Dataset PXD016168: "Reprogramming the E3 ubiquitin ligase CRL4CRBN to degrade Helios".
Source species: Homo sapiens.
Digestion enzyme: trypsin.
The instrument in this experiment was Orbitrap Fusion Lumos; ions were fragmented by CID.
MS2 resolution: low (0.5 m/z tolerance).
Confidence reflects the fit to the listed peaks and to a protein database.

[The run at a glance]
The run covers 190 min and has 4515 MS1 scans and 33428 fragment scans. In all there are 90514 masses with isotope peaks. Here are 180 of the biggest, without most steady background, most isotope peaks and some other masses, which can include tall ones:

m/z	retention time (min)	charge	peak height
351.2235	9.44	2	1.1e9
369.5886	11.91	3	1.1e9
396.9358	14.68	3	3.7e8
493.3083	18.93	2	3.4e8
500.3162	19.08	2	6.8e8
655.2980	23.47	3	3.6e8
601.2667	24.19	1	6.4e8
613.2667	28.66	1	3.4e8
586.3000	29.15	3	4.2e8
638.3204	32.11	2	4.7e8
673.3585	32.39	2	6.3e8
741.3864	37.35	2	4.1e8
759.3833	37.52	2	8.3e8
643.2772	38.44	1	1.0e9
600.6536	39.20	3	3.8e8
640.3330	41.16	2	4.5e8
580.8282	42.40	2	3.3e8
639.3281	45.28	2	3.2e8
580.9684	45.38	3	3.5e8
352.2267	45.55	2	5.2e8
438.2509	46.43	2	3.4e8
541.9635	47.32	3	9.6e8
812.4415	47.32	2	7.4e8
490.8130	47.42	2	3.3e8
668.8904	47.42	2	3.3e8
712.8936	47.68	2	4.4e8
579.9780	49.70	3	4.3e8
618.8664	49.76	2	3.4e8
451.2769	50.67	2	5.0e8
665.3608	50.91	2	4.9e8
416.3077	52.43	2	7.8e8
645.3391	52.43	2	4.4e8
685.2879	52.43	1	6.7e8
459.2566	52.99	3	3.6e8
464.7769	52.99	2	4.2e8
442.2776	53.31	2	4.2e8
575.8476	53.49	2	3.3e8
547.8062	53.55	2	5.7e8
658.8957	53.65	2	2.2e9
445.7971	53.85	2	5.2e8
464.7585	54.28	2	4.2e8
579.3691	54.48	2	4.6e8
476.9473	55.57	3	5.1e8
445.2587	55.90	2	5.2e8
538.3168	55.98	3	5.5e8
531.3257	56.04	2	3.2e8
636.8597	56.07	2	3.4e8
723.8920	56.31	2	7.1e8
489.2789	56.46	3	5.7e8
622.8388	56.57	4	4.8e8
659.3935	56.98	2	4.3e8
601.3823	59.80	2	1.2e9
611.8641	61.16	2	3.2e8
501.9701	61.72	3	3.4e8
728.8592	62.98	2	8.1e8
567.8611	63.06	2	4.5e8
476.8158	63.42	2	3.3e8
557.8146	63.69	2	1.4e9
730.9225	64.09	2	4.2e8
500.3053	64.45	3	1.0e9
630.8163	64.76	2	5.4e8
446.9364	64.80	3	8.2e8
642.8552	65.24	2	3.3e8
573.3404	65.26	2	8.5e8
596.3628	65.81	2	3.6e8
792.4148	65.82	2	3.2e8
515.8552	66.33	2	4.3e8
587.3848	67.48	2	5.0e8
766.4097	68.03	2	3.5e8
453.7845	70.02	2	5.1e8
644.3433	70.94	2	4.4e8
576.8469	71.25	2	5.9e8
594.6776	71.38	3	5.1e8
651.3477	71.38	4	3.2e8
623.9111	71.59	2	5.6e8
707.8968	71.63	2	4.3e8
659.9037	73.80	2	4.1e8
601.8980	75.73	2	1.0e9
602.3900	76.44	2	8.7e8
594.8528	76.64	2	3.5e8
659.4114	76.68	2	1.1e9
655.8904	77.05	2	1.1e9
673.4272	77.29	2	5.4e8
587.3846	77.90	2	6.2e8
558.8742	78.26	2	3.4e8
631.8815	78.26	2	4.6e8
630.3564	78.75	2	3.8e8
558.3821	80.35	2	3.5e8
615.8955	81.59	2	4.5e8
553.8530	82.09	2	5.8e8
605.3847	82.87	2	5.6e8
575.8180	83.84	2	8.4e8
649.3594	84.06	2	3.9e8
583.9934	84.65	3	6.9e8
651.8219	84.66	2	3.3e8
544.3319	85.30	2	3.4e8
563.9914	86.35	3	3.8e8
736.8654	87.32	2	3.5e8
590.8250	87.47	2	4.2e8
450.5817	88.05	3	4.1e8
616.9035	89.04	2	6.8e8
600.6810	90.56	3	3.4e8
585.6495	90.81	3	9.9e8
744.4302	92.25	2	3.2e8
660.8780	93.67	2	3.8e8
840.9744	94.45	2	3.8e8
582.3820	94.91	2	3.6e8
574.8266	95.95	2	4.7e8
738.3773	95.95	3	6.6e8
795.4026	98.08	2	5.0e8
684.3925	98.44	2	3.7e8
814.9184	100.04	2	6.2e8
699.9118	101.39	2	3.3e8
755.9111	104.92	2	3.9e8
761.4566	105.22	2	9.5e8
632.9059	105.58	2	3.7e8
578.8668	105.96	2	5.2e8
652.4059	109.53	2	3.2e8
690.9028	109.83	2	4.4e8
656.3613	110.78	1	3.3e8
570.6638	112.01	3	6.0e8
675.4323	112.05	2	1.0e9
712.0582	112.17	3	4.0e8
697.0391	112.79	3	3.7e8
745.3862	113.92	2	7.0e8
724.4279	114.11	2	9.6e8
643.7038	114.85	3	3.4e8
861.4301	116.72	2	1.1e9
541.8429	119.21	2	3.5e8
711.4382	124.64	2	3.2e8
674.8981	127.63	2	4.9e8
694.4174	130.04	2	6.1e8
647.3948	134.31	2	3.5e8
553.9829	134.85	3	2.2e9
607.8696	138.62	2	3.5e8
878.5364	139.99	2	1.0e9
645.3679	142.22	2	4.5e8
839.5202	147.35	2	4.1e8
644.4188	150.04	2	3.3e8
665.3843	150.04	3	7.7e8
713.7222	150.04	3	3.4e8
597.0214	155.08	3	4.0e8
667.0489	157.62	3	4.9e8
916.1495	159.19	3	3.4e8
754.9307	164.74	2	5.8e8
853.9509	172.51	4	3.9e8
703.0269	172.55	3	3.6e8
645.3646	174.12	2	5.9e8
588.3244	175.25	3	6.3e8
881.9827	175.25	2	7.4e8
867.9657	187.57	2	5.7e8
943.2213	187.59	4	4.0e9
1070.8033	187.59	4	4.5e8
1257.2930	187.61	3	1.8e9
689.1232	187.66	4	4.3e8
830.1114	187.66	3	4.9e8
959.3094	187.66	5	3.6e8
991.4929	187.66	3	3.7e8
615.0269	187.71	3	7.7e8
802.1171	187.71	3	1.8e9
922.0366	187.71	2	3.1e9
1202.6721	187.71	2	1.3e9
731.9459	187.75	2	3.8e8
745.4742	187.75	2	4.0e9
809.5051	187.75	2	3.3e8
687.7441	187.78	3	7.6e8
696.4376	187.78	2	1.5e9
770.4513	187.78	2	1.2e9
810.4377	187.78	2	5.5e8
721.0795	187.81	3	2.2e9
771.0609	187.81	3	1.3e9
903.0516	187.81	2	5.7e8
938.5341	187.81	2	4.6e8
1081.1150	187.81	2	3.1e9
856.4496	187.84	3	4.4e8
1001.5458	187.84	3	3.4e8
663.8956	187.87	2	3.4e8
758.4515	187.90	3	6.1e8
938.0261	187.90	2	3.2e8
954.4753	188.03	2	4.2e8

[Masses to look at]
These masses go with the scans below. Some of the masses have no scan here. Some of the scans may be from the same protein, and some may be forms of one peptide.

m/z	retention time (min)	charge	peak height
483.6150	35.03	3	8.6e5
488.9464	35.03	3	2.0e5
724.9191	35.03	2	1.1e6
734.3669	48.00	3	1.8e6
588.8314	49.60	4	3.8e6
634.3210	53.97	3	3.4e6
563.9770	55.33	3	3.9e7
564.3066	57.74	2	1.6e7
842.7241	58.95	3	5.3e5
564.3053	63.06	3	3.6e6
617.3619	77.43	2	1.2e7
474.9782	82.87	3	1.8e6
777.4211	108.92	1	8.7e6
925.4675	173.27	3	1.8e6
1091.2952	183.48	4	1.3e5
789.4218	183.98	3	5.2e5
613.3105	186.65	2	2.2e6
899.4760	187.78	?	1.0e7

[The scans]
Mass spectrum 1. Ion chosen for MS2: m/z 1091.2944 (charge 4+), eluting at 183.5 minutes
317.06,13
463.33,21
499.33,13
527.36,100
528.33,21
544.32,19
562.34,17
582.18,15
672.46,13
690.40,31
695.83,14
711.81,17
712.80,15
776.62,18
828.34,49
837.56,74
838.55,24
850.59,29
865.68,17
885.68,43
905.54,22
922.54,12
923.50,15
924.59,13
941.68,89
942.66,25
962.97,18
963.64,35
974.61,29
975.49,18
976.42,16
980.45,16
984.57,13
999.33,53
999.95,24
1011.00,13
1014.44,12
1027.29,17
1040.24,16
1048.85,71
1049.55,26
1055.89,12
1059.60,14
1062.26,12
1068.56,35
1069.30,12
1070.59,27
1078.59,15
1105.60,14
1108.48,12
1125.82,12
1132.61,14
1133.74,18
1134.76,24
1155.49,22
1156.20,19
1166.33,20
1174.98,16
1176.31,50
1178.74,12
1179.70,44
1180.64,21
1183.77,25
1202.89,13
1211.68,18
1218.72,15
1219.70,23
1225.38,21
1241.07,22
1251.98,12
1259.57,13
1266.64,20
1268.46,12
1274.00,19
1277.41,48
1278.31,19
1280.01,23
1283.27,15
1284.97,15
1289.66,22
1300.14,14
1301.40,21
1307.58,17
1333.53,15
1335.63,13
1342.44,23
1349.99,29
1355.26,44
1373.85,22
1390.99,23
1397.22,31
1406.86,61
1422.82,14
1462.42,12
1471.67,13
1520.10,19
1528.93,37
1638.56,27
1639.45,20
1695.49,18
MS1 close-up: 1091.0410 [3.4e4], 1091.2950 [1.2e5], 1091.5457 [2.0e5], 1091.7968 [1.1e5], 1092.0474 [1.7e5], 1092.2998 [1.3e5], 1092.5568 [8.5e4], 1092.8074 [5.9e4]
Matched peaks:
ion	m/z
y_5	837.56
y_16^2	1048.85
y_15^2	999.33
b_29^3	1176.31
y_12^2	828.34
y_20^2	1277.41
y_13^2	885.68
b_17-H2O^2	1068.56
y_4	690.40
y_6	974.61
b_27^2	1638.56
b_19^2	1183.77
y_5 13C	838.55
y_19^2	1219.70
y_10	1390.99
y_9	1289.66
b_14^2	905.54
y_2	463.33
y_3-H2O or y_7^2	544.32
b_15^2	962.97
y_6 13C	975.49
b_12^2	776.62
b_16^2	1027.29
b_10	1307.58
y_3	562.34
b_11	1422.82
y_8	1202.89
y_4-H2O	672.46
Leading candidate: SPLPPEEEAK(+229.16)DEEEDQTLVNLDTYTSDLHFQVSK(+229.16)
Confidence in the match: 0.99
Protein: Heterogeneous nuclear ribonucleoprotein U-like protein 2 (HNRNPUL2, Q1KMD3)

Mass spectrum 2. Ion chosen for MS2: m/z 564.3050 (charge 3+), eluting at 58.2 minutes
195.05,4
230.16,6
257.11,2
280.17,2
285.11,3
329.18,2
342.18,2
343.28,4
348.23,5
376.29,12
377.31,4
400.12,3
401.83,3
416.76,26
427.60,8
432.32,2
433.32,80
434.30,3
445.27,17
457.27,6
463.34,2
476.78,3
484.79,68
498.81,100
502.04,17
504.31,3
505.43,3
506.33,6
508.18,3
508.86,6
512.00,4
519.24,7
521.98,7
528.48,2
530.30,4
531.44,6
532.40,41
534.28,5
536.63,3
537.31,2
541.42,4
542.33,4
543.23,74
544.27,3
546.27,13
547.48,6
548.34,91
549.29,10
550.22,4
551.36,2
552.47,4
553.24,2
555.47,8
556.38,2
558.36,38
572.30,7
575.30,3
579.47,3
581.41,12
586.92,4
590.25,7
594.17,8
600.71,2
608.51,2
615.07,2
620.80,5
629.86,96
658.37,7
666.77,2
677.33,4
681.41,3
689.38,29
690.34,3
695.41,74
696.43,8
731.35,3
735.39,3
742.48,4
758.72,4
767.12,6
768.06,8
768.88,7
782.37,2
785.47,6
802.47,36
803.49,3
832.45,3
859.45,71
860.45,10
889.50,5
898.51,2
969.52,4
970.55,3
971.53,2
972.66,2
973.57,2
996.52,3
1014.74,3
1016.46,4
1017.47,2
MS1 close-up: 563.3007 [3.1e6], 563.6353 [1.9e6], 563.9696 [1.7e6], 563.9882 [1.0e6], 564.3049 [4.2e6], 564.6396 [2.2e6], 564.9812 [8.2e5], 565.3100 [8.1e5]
Matched peaks:
ion	m/z
b_7^2	498.81
b_9^2	629.86
y_3	548.34
y_2	433.32
y_4	695.41
b_6	859.45
prec-H2O^3	558.36
b_5	802.47
b_4	689.38
y_5^2	416.76
y_6^2	445.27
y_7^2	502.04
y_1	376.29
b_6 13C	860.45
y_3 13C	549.29
y_4 13C	696.43
b_3	590.25
b_2	519.24
y_6	889.50
y_2 13C	434.30
b_4 13C	690.34
y_5	832.45
b_7	996.52
b_5 13C	803.49
Leading candidate: (+229.16)-C(+57.02)EAVIGHFN(+0.98)GK(+229.16)
Confidence in the match: 0.99
Protein: RNA-binding motif, single-stranded-interacting protein 1 (RBMS1, P29558)

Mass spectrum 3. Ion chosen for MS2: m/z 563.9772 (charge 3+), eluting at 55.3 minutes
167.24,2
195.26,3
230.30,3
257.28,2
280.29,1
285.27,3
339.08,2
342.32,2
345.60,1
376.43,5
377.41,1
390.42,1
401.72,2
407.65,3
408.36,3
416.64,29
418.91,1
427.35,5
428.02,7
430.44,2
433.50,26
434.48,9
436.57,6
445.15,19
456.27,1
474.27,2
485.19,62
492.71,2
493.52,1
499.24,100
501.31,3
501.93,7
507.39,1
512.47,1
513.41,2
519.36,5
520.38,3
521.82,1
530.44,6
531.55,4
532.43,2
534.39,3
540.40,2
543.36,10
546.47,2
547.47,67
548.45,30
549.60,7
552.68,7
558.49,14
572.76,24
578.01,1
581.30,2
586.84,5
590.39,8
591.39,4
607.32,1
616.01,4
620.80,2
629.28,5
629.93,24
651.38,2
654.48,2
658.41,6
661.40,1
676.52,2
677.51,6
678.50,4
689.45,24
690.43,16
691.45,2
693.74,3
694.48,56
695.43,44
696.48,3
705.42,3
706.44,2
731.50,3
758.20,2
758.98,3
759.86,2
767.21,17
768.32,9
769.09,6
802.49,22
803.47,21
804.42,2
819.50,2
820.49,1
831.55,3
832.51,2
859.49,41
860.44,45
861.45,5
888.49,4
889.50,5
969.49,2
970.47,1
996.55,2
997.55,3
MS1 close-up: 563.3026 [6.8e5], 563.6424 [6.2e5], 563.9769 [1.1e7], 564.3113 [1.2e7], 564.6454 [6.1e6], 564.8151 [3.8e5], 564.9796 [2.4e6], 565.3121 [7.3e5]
Compared with scan 2, this peptide measures about 0.98 Da lighter. Shared peaks include scan 2's b_4, b_5, b_6, b_7^2, y_1, y_2, y_5^2 and y_6^2.
Matched peaks:
ion	m/z
b_7^2	499.24
y_3	547.47
y_4	694.48
b_6	859.49
y_3 13C	548.45
y_5^2	416.64
y_2	433.50
b_4	689.45
b_8^2	572.76
b_5	802.49
y_6^2	445.15
y_2 13C	434.48
b_3	590.39
y_3-NH3	530.44
y_4-NH3	677.51
y_1	376.43
b_2	519.36
b_3 13C	591.39
y_6	888.49
y_5	831.55
y_1 13C	377.41
Leading candidate: (+229.16)-C(+57.02)EAVIGHFNGK(+229.16)
Confidence in the match: 0.99
Protein: RNA-binding motif, single-stranded-interacting protein 1 (RBMS1, P29558)

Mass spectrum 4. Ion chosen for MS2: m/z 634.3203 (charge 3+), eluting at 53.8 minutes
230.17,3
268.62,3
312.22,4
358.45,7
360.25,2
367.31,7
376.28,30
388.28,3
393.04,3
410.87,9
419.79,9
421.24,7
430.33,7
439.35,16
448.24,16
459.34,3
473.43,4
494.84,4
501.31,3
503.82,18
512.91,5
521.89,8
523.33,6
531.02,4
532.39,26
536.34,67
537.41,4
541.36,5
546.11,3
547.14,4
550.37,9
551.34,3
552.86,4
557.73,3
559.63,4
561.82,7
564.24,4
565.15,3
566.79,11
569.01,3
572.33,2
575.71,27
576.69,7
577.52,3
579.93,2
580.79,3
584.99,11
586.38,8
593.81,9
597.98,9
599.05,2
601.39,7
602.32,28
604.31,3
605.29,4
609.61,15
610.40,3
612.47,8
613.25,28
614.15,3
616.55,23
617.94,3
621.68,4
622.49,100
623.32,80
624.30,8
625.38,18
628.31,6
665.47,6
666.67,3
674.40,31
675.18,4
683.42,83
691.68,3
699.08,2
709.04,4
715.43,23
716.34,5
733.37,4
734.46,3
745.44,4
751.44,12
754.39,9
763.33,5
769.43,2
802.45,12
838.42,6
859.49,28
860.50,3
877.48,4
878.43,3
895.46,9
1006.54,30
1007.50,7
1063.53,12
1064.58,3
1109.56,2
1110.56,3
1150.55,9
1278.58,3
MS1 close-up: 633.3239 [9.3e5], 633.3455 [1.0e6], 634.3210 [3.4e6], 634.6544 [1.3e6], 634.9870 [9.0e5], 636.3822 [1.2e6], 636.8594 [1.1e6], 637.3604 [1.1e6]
Matched peaks:
ion	m/z
b_11^2	683.42
y_2	536.34
b_11-H2O^2	674.40
b_7	1006.54
y_1	376.28
b_6	859.49
b_9^2	575.71
b_8^2	532.39
b_4	715.43
b_7^2	503.82
y_6^2	448.24
y_6-H2O^2	439.35
y_4	751.44
b_8	1063.53
b_5	802.45
y_9-H2O^2	584.99
b_9-H2O^2	566.79
y_5^2	419.79
b_12-H2O^2	754.39
y_6	895.46
b_9	1150.55
y_8^2	550.37
y_9^2	593.81
y_7^2	521.89
b_3	586.38
b_7 13C	1007.50
y_5	838.42
b_12^2	763.33
b_4 13C	716.34
b_2	473.43
y_2 13C	537.41
b_10	1278.58
b_6 13C	860.50
b_8 13C	1064.58
Leading candidate: (+229.16)-DQLESGFGSQSC(+57.02)K(+229.16)
Confidence in the match: 0.99
Protein: Isoform 3 of Tyrosine-protein kinase Fer (FER, P16591-3)

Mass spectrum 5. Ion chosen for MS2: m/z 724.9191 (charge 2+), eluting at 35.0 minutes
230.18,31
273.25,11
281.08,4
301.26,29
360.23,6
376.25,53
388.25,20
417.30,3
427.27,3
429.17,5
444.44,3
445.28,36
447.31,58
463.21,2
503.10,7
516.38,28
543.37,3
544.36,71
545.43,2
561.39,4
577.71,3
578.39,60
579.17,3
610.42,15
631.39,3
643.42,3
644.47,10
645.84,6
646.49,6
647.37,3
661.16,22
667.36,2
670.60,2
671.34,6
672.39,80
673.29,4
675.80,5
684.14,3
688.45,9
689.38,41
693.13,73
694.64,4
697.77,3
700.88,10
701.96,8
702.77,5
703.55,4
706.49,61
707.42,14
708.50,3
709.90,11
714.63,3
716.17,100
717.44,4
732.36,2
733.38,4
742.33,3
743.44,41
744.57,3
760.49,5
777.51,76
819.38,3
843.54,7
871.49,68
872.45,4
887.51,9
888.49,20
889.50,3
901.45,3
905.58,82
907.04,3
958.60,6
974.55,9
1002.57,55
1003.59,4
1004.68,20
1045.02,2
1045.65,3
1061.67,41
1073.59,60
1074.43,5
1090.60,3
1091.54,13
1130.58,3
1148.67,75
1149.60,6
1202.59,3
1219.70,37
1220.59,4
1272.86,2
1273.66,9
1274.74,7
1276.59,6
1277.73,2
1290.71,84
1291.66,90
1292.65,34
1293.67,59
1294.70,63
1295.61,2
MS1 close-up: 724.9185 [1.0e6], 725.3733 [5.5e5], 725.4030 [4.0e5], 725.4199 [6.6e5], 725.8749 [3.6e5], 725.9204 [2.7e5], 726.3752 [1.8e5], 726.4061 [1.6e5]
Matched peaks:
ion	m/z
prec-H2O^2	716.17
y_6	905.58
b_5	672.39
y_5	777.51
y_9	1148.67
b_4	544.36
b_7	871.49
y_4	706.49
y_3	578.39
b_9	1073.59
y_2	447.31
b_8	1002.57
y_1	376.25
y_8	1061.67
b_6	743.44
b_3	445.28
b_1	301.26
a_4	516.38
y_6-NH3	888.49
y_7	1004.68
b_2	388.25
y_4 13C	707.42
a_1	273.25
a_5	644.47
y_4-H2O	688.45
a_8	974.55
y_6-H2O	887.51
a_7	843.54
a_2	360.23
y_9 13C	1149.60
b_9 13C	1074.43
y_5-NH3	760.49
b_5 13C	673.29
b_8 13C	1003.59
y_3-NH3	561.39
b_7 13C	872.45
a_3	417.30
b_3-H2O	427.27
y_6-NH3 13C	889.50
y_9-H2O	1130.58
b_6 13C	744.57
b_4 13C	545.43
Leading candidate: (+229.16)-ASGVQAQMAK(+229.16)
Confidence in the match: 0.99
Protein: RNA-binding motif, single-stranded-interacting protein 1 (RBMS1, P29558) (or a close relative)

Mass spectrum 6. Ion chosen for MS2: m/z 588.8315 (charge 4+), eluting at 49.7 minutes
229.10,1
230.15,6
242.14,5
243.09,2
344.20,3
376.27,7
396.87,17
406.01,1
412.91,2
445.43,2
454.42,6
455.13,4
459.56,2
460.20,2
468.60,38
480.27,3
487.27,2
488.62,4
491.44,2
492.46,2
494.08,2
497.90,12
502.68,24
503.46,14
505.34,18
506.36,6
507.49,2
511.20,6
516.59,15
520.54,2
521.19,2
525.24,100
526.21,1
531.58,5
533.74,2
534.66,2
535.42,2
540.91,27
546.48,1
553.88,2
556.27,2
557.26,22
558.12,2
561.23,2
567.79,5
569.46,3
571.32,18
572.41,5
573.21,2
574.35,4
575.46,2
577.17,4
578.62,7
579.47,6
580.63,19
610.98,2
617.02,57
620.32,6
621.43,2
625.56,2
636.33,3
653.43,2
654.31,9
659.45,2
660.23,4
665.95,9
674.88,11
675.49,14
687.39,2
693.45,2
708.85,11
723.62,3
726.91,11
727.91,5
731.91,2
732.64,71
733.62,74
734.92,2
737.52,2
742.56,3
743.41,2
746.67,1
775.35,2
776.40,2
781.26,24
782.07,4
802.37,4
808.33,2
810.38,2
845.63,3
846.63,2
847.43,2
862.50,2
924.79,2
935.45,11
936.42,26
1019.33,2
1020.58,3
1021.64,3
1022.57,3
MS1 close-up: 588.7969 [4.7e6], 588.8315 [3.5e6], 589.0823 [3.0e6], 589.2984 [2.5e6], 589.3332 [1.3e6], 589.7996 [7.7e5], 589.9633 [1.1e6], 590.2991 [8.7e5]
Matched peaks:
ion	m/z
y_4	733.62
y_8^2	732.64
b_12^3	617.02
b_10^3	540.91
b_7^2	502.68
y_9^2	781.26
y_2	505.34
b_5^2	396.87
b_9^3	497.90
y_7^2	674.88
y_7-H2O^2	665.95
y_1	376.27
y_3	620.32
y_2 13C	506.36
b_4	636.33
b_2	480.27
y_5	862.50
y_3 13C	621.43
Leading candidate: (+229.16)-YSVGRPDK(+229.16)EELDEK(+229.16)
Confidence in the match: 0.99
Protein: LisH domain-containing protein ARMC9 (ARMC9, Q7Z3E5)

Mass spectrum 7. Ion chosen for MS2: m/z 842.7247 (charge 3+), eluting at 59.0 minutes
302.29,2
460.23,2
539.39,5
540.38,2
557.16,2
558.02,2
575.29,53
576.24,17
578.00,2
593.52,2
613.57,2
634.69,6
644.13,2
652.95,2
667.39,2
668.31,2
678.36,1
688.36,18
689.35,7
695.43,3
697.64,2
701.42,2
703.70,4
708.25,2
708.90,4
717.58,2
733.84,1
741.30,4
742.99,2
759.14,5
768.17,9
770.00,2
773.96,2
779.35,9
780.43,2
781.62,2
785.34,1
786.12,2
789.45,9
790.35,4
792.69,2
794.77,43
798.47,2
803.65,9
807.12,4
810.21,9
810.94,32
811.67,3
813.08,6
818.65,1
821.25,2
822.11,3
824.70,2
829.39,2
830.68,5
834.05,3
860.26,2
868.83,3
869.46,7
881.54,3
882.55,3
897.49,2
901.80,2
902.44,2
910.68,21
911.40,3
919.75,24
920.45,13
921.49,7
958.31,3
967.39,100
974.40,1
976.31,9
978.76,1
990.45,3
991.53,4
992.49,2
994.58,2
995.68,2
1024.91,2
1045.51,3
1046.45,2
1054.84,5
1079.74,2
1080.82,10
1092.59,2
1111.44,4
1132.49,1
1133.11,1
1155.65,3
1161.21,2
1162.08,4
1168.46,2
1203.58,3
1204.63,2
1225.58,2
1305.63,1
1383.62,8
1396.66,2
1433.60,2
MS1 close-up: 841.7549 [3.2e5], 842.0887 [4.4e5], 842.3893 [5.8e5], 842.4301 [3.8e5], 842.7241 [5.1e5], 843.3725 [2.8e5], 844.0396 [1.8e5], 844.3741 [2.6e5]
Matched peaks:
ion	m/z
b_17-H2O^2	967.39
y_5	575.29
b_14-H2O^2	794.77
b_16^2	919.75
b_16-H2O^2	910.68
y_6	688.36
y_5 13C	576.24
y_8	920.45
b_17^2	976.31
y_7	789.45
b_13^2	768.17
b_14^2	803.65
y_6 13C	689.35
y_8 13C	921.49
y_7 13C	790.35
y_9	991.53
b_10	1203.58
b_8	1045.51
y_9 13C	992.49
b_10 13C	1204.63
b_8 13C	1046.45
Leading candidate: (+229.16)-DDGPSQSESATETAMTLPSESR isolated at M+1
Confidence in the match: 0.99
Protein: Leucine-rich repeat-containing protein 40 (LRRC40, Q9H9A6)

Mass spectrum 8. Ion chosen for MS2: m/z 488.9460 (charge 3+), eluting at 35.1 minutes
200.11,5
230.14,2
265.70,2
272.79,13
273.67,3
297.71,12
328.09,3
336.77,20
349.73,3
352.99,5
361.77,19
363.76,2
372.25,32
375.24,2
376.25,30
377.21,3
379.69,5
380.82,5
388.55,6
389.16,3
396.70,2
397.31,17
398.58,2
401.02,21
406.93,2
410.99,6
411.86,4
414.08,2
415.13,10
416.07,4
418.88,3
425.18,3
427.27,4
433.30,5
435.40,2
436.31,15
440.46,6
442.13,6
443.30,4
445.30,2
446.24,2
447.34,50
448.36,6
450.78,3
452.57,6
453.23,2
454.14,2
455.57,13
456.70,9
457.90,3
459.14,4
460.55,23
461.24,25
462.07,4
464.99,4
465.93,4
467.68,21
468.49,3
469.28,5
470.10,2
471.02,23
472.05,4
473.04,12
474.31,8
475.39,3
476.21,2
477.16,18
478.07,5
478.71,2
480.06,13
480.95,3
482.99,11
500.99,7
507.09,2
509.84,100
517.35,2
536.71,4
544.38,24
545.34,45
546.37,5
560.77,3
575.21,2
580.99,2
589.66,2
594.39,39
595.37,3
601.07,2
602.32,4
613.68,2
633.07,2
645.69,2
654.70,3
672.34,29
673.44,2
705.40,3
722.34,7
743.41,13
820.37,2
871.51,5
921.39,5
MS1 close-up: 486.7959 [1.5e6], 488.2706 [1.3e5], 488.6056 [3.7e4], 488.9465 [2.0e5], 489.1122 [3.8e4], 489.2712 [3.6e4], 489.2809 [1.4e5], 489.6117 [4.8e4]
Compared with scan 5, this peptide measures about 15.99 Da heavier. Recurring here: that scan's b_3, b_4, b_5, b_6, b_7, y_1 and y_2. Shifted by that mass: that scan's y_3 to 594.39, y_4 to 722.34.
Matched peaks:
ion	m/z
b_8^2	509.84
y_2	447.34
b_9^2	545.34
y_3	594.39
b_6^2	372.25
y_1	376.25
b_5	672.34
y_6^2	461.24
b_4	544.38
b_5^2	336.77
y_4^2	361.77
y_5^2	397.31
b_7^2	436.31
b_6	743.41
b_4^2	272.79
y_3^2	297.71
prec-H2O^3	482.99
y_4	722.34
y_2 13C	448.36
b_7	871.51
y_1 13C	377.21
y_4-NH3	705.40
y_3 13C	595.37
b_3	445.30
b_5 13C	673.44
Leading candidate: (+229.16)-ASGVQAQM(+15.99)AK(+229.16)
Confidence in the match: 0.99
Protein: RNA-binding motif, single-stranded-interacting protein 1 (RBMS1, P29558) (or a close relative)

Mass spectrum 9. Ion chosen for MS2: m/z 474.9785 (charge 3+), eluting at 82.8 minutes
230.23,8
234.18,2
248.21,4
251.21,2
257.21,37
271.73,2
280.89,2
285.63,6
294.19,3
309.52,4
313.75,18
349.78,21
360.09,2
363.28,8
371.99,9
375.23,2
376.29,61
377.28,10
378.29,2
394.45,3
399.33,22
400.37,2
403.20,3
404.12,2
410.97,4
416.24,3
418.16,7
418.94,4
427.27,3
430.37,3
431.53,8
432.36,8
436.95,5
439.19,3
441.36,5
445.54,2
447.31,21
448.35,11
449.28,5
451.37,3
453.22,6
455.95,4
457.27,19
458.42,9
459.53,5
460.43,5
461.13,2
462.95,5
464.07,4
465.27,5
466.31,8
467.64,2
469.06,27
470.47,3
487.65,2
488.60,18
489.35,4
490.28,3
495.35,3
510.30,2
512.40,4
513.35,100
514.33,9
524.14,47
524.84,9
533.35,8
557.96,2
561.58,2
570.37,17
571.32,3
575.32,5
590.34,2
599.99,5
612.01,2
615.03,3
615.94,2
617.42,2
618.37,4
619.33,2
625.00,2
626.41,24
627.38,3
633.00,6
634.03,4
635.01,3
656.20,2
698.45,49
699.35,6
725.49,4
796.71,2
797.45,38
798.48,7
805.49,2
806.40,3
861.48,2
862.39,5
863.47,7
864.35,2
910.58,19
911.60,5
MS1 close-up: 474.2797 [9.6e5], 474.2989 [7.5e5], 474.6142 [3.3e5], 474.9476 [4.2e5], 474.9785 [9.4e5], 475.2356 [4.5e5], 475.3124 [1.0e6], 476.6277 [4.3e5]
Matched peaks:
ion	m/z
y_2	513.35
y_1	376.29
b_5	698.45
b_8^2	524.14
b_6	797.45
y_2^2	257.21
prec-H2O^3	469.06
y_3	626.41
b_6^2	399.33
b_5^2	349.78
b_3	457.27
b_7	910.58
y_3^2	313.75
b_4	570.37
y_1 13C	377.28
y_2 13C	514.33
y_4^2	363.28
b_6 13C	798.48
b_5 13C	699.35
b_7 13C	911.60
y_4	725.49
y_3 13C	627.38
y_2-H2O	495.35
y_5^2	427.27
b_4 13C	571.32
Leading candidate: (+229.16)-GIGIQVIHK(+229.16)
Confidence in the match: 0.99
Protein: Tubulin monoglutamylase TTLL4 (TTLL4, Q14679)

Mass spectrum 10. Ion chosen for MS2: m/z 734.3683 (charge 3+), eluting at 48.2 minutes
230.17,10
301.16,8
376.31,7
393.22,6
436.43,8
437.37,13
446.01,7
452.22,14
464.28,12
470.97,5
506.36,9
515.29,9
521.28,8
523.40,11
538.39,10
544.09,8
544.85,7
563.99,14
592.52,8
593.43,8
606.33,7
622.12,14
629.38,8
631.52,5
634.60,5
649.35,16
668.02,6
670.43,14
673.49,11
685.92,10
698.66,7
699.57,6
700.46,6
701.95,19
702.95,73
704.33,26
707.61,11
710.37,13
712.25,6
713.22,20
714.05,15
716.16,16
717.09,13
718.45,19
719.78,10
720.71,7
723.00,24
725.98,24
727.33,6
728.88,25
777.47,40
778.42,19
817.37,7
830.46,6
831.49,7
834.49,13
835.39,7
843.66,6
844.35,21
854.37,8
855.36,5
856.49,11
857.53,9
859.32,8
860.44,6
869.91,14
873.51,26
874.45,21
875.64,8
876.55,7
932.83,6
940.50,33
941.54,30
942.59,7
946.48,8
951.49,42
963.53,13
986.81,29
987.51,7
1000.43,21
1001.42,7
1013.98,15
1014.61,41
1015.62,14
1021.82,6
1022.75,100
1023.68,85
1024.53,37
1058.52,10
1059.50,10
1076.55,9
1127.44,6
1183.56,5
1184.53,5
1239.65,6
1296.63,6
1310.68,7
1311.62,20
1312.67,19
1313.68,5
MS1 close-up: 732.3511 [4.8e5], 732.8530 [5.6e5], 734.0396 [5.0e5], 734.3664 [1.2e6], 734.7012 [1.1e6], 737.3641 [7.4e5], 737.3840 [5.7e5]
Matched peaks:
ion	m/z
b_5	777.47
b_6	940.50
b_9	1311.62
y_12^2	713.22
b_5 13C	778.42
y_6-H2O	718.45
b_9 13C	1312.67
b_4	649.35
b_16^2	1013.98
y_15^2	869.91
y_4	452.22
b_2	464.28
y_10^2	538.39
b_3	521.28
b_8^2	592.52
b_1	301.16
y_8^2	446.01
b_8	1183.56
Leading candidate: (+229.16)-AYGQQYWGQPGNR(+14.02)GGYR
Confidence in the match: 0.85
Protein: Heterogeneous nuclear ribonucleoprotein U-like protein 2 (HNRNPUL2, Q1KMD3)

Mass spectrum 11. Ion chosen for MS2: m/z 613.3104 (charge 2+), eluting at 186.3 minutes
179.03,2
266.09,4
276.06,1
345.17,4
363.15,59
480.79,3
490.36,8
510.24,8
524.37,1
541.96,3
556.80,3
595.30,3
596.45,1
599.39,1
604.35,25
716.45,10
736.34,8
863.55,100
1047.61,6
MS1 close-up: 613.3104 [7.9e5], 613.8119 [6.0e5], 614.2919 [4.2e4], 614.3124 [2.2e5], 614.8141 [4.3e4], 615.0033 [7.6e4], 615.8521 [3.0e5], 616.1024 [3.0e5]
Matched peaks:
ion	m/z
b_5	863.55
y_3	363.15
prec-H2O^2	604.35
b_4	716.45
b_2	490.36
y_6	736.34
y_4	510.24
b_7	1047.61
y_3-H2O	345.17
y_2	266.09
y_1	179.03
Leading candidate: (+229.16)-FLPEFPSC(+57.02)
Confidence in the match: 0.99
Protein: Leucine-rich repeat-containing protein 40 (LRRC40, Q9H9A6)

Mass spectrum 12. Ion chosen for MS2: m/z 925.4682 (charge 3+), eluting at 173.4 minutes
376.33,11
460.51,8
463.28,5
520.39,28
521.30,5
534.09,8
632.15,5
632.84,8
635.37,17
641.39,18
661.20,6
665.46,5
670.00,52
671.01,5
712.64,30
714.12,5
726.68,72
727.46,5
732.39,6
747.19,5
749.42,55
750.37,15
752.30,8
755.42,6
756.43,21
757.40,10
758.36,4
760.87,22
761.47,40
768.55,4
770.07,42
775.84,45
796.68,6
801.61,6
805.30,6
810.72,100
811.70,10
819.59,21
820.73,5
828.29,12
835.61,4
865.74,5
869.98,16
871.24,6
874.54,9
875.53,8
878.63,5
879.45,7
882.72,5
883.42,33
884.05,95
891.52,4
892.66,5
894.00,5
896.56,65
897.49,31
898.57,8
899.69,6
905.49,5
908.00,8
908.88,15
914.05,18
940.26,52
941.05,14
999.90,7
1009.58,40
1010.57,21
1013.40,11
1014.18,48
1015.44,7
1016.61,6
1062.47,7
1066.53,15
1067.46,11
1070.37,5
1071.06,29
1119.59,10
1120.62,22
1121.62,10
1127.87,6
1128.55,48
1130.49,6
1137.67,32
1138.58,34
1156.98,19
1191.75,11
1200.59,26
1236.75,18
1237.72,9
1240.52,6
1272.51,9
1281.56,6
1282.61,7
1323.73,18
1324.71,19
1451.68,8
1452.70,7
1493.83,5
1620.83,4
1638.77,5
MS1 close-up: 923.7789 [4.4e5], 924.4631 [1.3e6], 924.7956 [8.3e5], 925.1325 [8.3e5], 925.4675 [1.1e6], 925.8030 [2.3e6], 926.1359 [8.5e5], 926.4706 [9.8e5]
Matched peaks:
ion	m/z
b_10^2	726.68
y_6	896.56
y_5	749.42
b_14^2	940.26
b_9^2	670.00
b_11^2	770.07
y_7	1009.58
b_13^2	883.42
y_8	1137.67
y_6 13C	897.49
y_3	520.39
y_8-NH3	1120.62
b_11-H2O^2	760.87
b_4	756.43
y_7 13C	1010.57
b_12^2	819.59
b_18^2	1156.98
y_9	1236.75
b_8^2	641.39
y_10	1323.73
y_4	635.37
y_5 13C	750.37
b_6	1066.53
y_1	376.33
b_15^2	1013.40
b_6 13C	1067.46
y_8-NH3 13C	1121.62
b_4 13C	757.40
b_13-H2O^2	874.54
y_9 13C	1237.72
b_6^2	534.09
b_10	1451.68
y_6-NH3	879.45
b_10 13C	1452.70
b_8	1281.56
y_5-NH3	732.39
y_12	1493.83
y_3 13C	521.30
y_2	463.28
a_5	891.52
b_12-NH3	1620.83
Leading candidate: (+229.16)-EMEHYFSQGLSVQLFNDGSK(+229.16)
Confidence in the match: 0.99
Protein: Phosphoacetylglucosamine mutase (PGM3, O95394)

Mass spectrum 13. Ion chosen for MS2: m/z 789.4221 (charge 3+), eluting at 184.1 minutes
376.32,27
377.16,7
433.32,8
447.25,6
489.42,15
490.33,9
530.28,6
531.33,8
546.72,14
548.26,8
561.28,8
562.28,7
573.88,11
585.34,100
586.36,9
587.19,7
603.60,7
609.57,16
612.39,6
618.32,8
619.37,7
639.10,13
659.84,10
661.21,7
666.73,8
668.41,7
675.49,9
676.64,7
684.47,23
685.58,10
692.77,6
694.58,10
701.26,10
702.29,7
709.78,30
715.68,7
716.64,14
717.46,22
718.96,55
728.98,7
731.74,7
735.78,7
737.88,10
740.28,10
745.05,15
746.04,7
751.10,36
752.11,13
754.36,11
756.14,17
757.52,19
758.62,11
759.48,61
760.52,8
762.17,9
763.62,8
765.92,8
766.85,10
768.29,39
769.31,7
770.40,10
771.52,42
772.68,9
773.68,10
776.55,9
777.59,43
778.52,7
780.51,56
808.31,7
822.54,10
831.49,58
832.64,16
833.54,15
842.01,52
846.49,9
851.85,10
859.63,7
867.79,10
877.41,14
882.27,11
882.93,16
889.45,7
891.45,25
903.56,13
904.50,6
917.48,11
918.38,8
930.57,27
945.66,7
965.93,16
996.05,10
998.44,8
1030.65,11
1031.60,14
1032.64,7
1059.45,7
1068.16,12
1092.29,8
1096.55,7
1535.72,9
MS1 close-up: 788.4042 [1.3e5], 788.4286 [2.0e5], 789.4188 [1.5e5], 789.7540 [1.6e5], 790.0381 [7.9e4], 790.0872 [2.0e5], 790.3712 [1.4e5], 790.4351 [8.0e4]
Matched peaks:
ion	m/z
y_5	585.34
b_12-H2O^2 or y_13-H2O^2	759.48
y_7 or b_6	831.49
b_11^2	718.96
b_13^2	842.01
y_13^2 or b_12^2	768.29
b_11-H2O^2	709.78
y_8	930.57
b_14^2	891.45
y_6	684.47
b_5	717.46
y_9	1031.60
y_6 13C	685.58
y_5 13C	586.36
y_13 or b_12	1535.72
b_4	618.32
y_9 13C	1032.64
b_7	945.66
b_18^2	1096.55
b_10^2	668.41
Leading candidate: (+229.16)-FIGAVNNM(+15.99)DQTVM(+15.99)VPSLLR
Confidence in the match: 0.99
Protein: Mid1-interacting protein 1 (MID1IP1, Q9NPA3)

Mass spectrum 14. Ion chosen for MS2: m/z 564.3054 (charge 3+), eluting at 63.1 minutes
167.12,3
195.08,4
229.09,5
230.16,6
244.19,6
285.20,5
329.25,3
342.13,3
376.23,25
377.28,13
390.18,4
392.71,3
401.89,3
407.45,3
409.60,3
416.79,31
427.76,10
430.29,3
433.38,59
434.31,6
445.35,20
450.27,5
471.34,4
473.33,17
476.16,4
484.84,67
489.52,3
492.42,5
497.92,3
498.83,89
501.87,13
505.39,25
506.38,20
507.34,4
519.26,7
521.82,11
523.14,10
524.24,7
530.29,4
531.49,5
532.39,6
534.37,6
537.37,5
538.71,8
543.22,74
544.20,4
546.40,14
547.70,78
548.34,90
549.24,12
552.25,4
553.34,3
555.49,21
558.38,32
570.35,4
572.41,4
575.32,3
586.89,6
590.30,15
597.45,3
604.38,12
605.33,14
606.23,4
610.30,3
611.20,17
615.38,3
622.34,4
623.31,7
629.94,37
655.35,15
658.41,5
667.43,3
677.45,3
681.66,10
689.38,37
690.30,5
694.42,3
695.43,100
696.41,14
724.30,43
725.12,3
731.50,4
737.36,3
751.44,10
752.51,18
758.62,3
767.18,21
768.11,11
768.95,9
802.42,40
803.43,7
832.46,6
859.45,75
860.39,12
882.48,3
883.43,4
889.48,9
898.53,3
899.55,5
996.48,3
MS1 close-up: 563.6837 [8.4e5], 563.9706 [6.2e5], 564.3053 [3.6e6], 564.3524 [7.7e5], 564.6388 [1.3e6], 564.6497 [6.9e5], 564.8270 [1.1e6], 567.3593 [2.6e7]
Same precursor as scan 2, but 5 min later. The peaks in common include scan 2's y_2, y_3, y_4, y_5, y_5^2, y_6, y_6^2 and y_7^2.
Matched peaks:
ion	m/z
y_4	695.43
y_3	548.34
b_7^2	498.83
b_6	859.45
y_2	433.38
b_5	802.42
b_4	689.38
b_9^2	629.94
prec-H2O^3	558.38
y_5^2	416.79
y_1	376.23
y_6^2	445.35
b_3	590.30
y_4 13C	696.41
y_7^2	501.87
y_3 13C	549.24
b_6 13C	860.39
y_6	889.48
b_2	519.26
b_5 13C	803.43
y_2 13C	434.31
y_9^2	586.89
y_5	832.46
b_10^2	658.41
b_4 13C	690.30
y_3-H2O	530.29
b_1	390.18
b_6^2	430.29
y_4-H2O	677.45
b_7	996.48
Leading candidate: (+229.16)-C(+57.02)EAVIGHFN(+0.98)GK(+229.16)
Confidence in the match: 0.99
Protein: RNA-binding motif, single-stranded-interacting protein 1 (RBMS1, P29558)

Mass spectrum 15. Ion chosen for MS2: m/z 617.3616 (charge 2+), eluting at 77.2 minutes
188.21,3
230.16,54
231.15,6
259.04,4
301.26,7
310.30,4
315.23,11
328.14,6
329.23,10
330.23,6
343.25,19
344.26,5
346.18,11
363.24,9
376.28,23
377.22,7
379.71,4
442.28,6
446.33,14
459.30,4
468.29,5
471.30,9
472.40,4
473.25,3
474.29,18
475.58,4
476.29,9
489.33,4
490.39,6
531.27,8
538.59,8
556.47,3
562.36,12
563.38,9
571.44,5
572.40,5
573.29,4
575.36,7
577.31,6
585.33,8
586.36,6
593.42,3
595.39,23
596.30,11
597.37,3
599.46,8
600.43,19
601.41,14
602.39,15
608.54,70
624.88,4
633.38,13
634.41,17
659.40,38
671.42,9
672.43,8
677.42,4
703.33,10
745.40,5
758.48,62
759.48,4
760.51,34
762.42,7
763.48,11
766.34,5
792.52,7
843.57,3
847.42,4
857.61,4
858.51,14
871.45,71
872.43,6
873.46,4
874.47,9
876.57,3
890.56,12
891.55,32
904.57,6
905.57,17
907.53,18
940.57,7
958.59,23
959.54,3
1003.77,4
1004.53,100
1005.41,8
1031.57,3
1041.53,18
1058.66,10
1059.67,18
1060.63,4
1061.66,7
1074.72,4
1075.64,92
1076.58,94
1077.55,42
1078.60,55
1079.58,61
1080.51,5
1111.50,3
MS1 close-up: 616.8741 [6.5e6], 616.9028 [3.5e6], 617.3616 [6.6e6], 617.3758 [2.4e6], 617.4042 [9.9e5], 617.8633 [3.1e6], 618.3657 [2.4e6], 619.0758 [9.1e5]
Matched peaks:
ion	m/z
b_6	871.45
prec-H2O^2	608.54
b_5	758.48
b_4	659.40
y_7	760.51
b_7	958.59
y_6-H2O^2	343.25
y_8	907.53
b_2	474.29
b_8-H2O	1041.53
b_8	1059.67
a_2	446.33
y_3-NH3	346.18
y_6	703.33
y_4	476.29
y_3	363.24
b_3	531.27
b_7-H2O	940.57
y_5	575.36
b_6 13C	872.43
b_8 13C	1060.63
b_5 13C	759.48
y_4-NH3	459.30
a_6	843.57
b_7 13C	959.54
Leading candidate: (+229.16)-PFGQVISTR
Confidence in the match: 0.99
Protein: RNA-binding motif, single-stranded-interacting protein 1 (RBMS1, P29558) (or a close relative)

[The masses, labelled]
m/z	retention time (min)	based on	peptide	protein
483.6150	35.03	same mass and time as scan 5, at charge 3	(+229.16)-ASGVQAQMAK(+229.16)	RBMS1 (or a close relative)
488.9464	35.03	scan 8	(+229.16)-ASGVQAQM(+15.99)AK(+229.16)	RBMS1 (or a close relative)
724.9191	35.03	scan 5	(+229.16)-ASGVQAQMAK(+229.16)	RBMS1 (or a close relative)
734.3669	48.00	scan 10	(+229.16)-AYGQQYWGQPGNR(+14.02)GGYR	HNRNPUL2
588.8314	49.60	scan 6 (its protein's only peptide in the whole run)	(+229.16)-YSVGRPDK(+229.16)EELDEK(+229.16)	ARMC9 (rests on one peptide)
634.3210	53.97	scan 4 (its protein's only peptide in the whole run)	(+229.16)-DQLESGFGSQSC(+57.02)K(+229.16)	FER (rests on one peptide)
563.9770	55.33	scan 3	(+229.16)-C(+57.02)EAVIGHFNGK(+229.16)	RBMS1
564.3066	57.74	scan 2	(+229.16)-C(+57.02)EAVIGHFN(+0.98)GK(+229.16)	RBMS1
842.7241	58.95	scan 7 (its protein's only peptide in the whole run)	(+229.16)-DDGPSQSESATETAMTLPSESR isolated at M+1	LRRC40 (rests on one peptide)
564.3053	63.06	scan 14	(+229.16)-C(+57.02)EAVIGHFN(+0.98)GK(+229.16)	RBMS1
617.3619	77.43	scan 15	(+229.16)-PFGQVISTR	RBMS1 (or a close relative)
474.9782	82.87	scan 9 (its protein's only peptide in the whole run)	(+229.16)-GIGIQVIHK(+229.16)	TTLL4 (rests on one peptide)
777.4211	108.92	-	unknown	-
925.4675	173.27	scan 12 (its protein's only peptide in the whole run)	(+229.16)-EMEHYFSQGLSVQLFNDGSK(+229.16)	PGM3 (rests on one peptide)
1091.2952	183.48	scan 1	SPLPPEEEAK(+229.16)DEEEDQTLVNLDTYTSDLHFQVSK(+229.16)	HNRNPUL2
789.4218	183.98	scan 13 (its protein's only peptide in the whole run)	(+229.16)-FIGAVNNM(+15.99)DQTVM(+15.99)VPSLLR	MID1IP1 (rests on one peptide)
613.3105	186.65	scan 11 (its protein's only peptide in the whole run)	(+229.16)-FLPEFPSC(+57.02)	LRRC40 (rests on one peptide)
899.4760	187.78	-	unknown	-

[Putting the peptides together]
- Scans 1 and 10: 2 peptides of Heterogeneous nuclear ribonucleoprotein U-like protein 2 (HNRNPUL2, Q1KMD3). These scans cover residues 228-261 and 672-688 of its 747 residues.
- Scans 2, 3, 5, 8, 14 and 15: 3 peptides of RNA-binding motif, single-stranded-interacting protein 1 (RBMS1, P29558). These scans cover residues 125-134, 163-171 and 194-204 of its 406 residues. 2 of the peptides could also come from a close relative.
- Scans 7 and 11: 2 peptides of Leucine-rich repeat-containing protein 40 (LRRC40, Q9H9A6). These scans cover residues 257-264 and 371-392 of its 602 residues.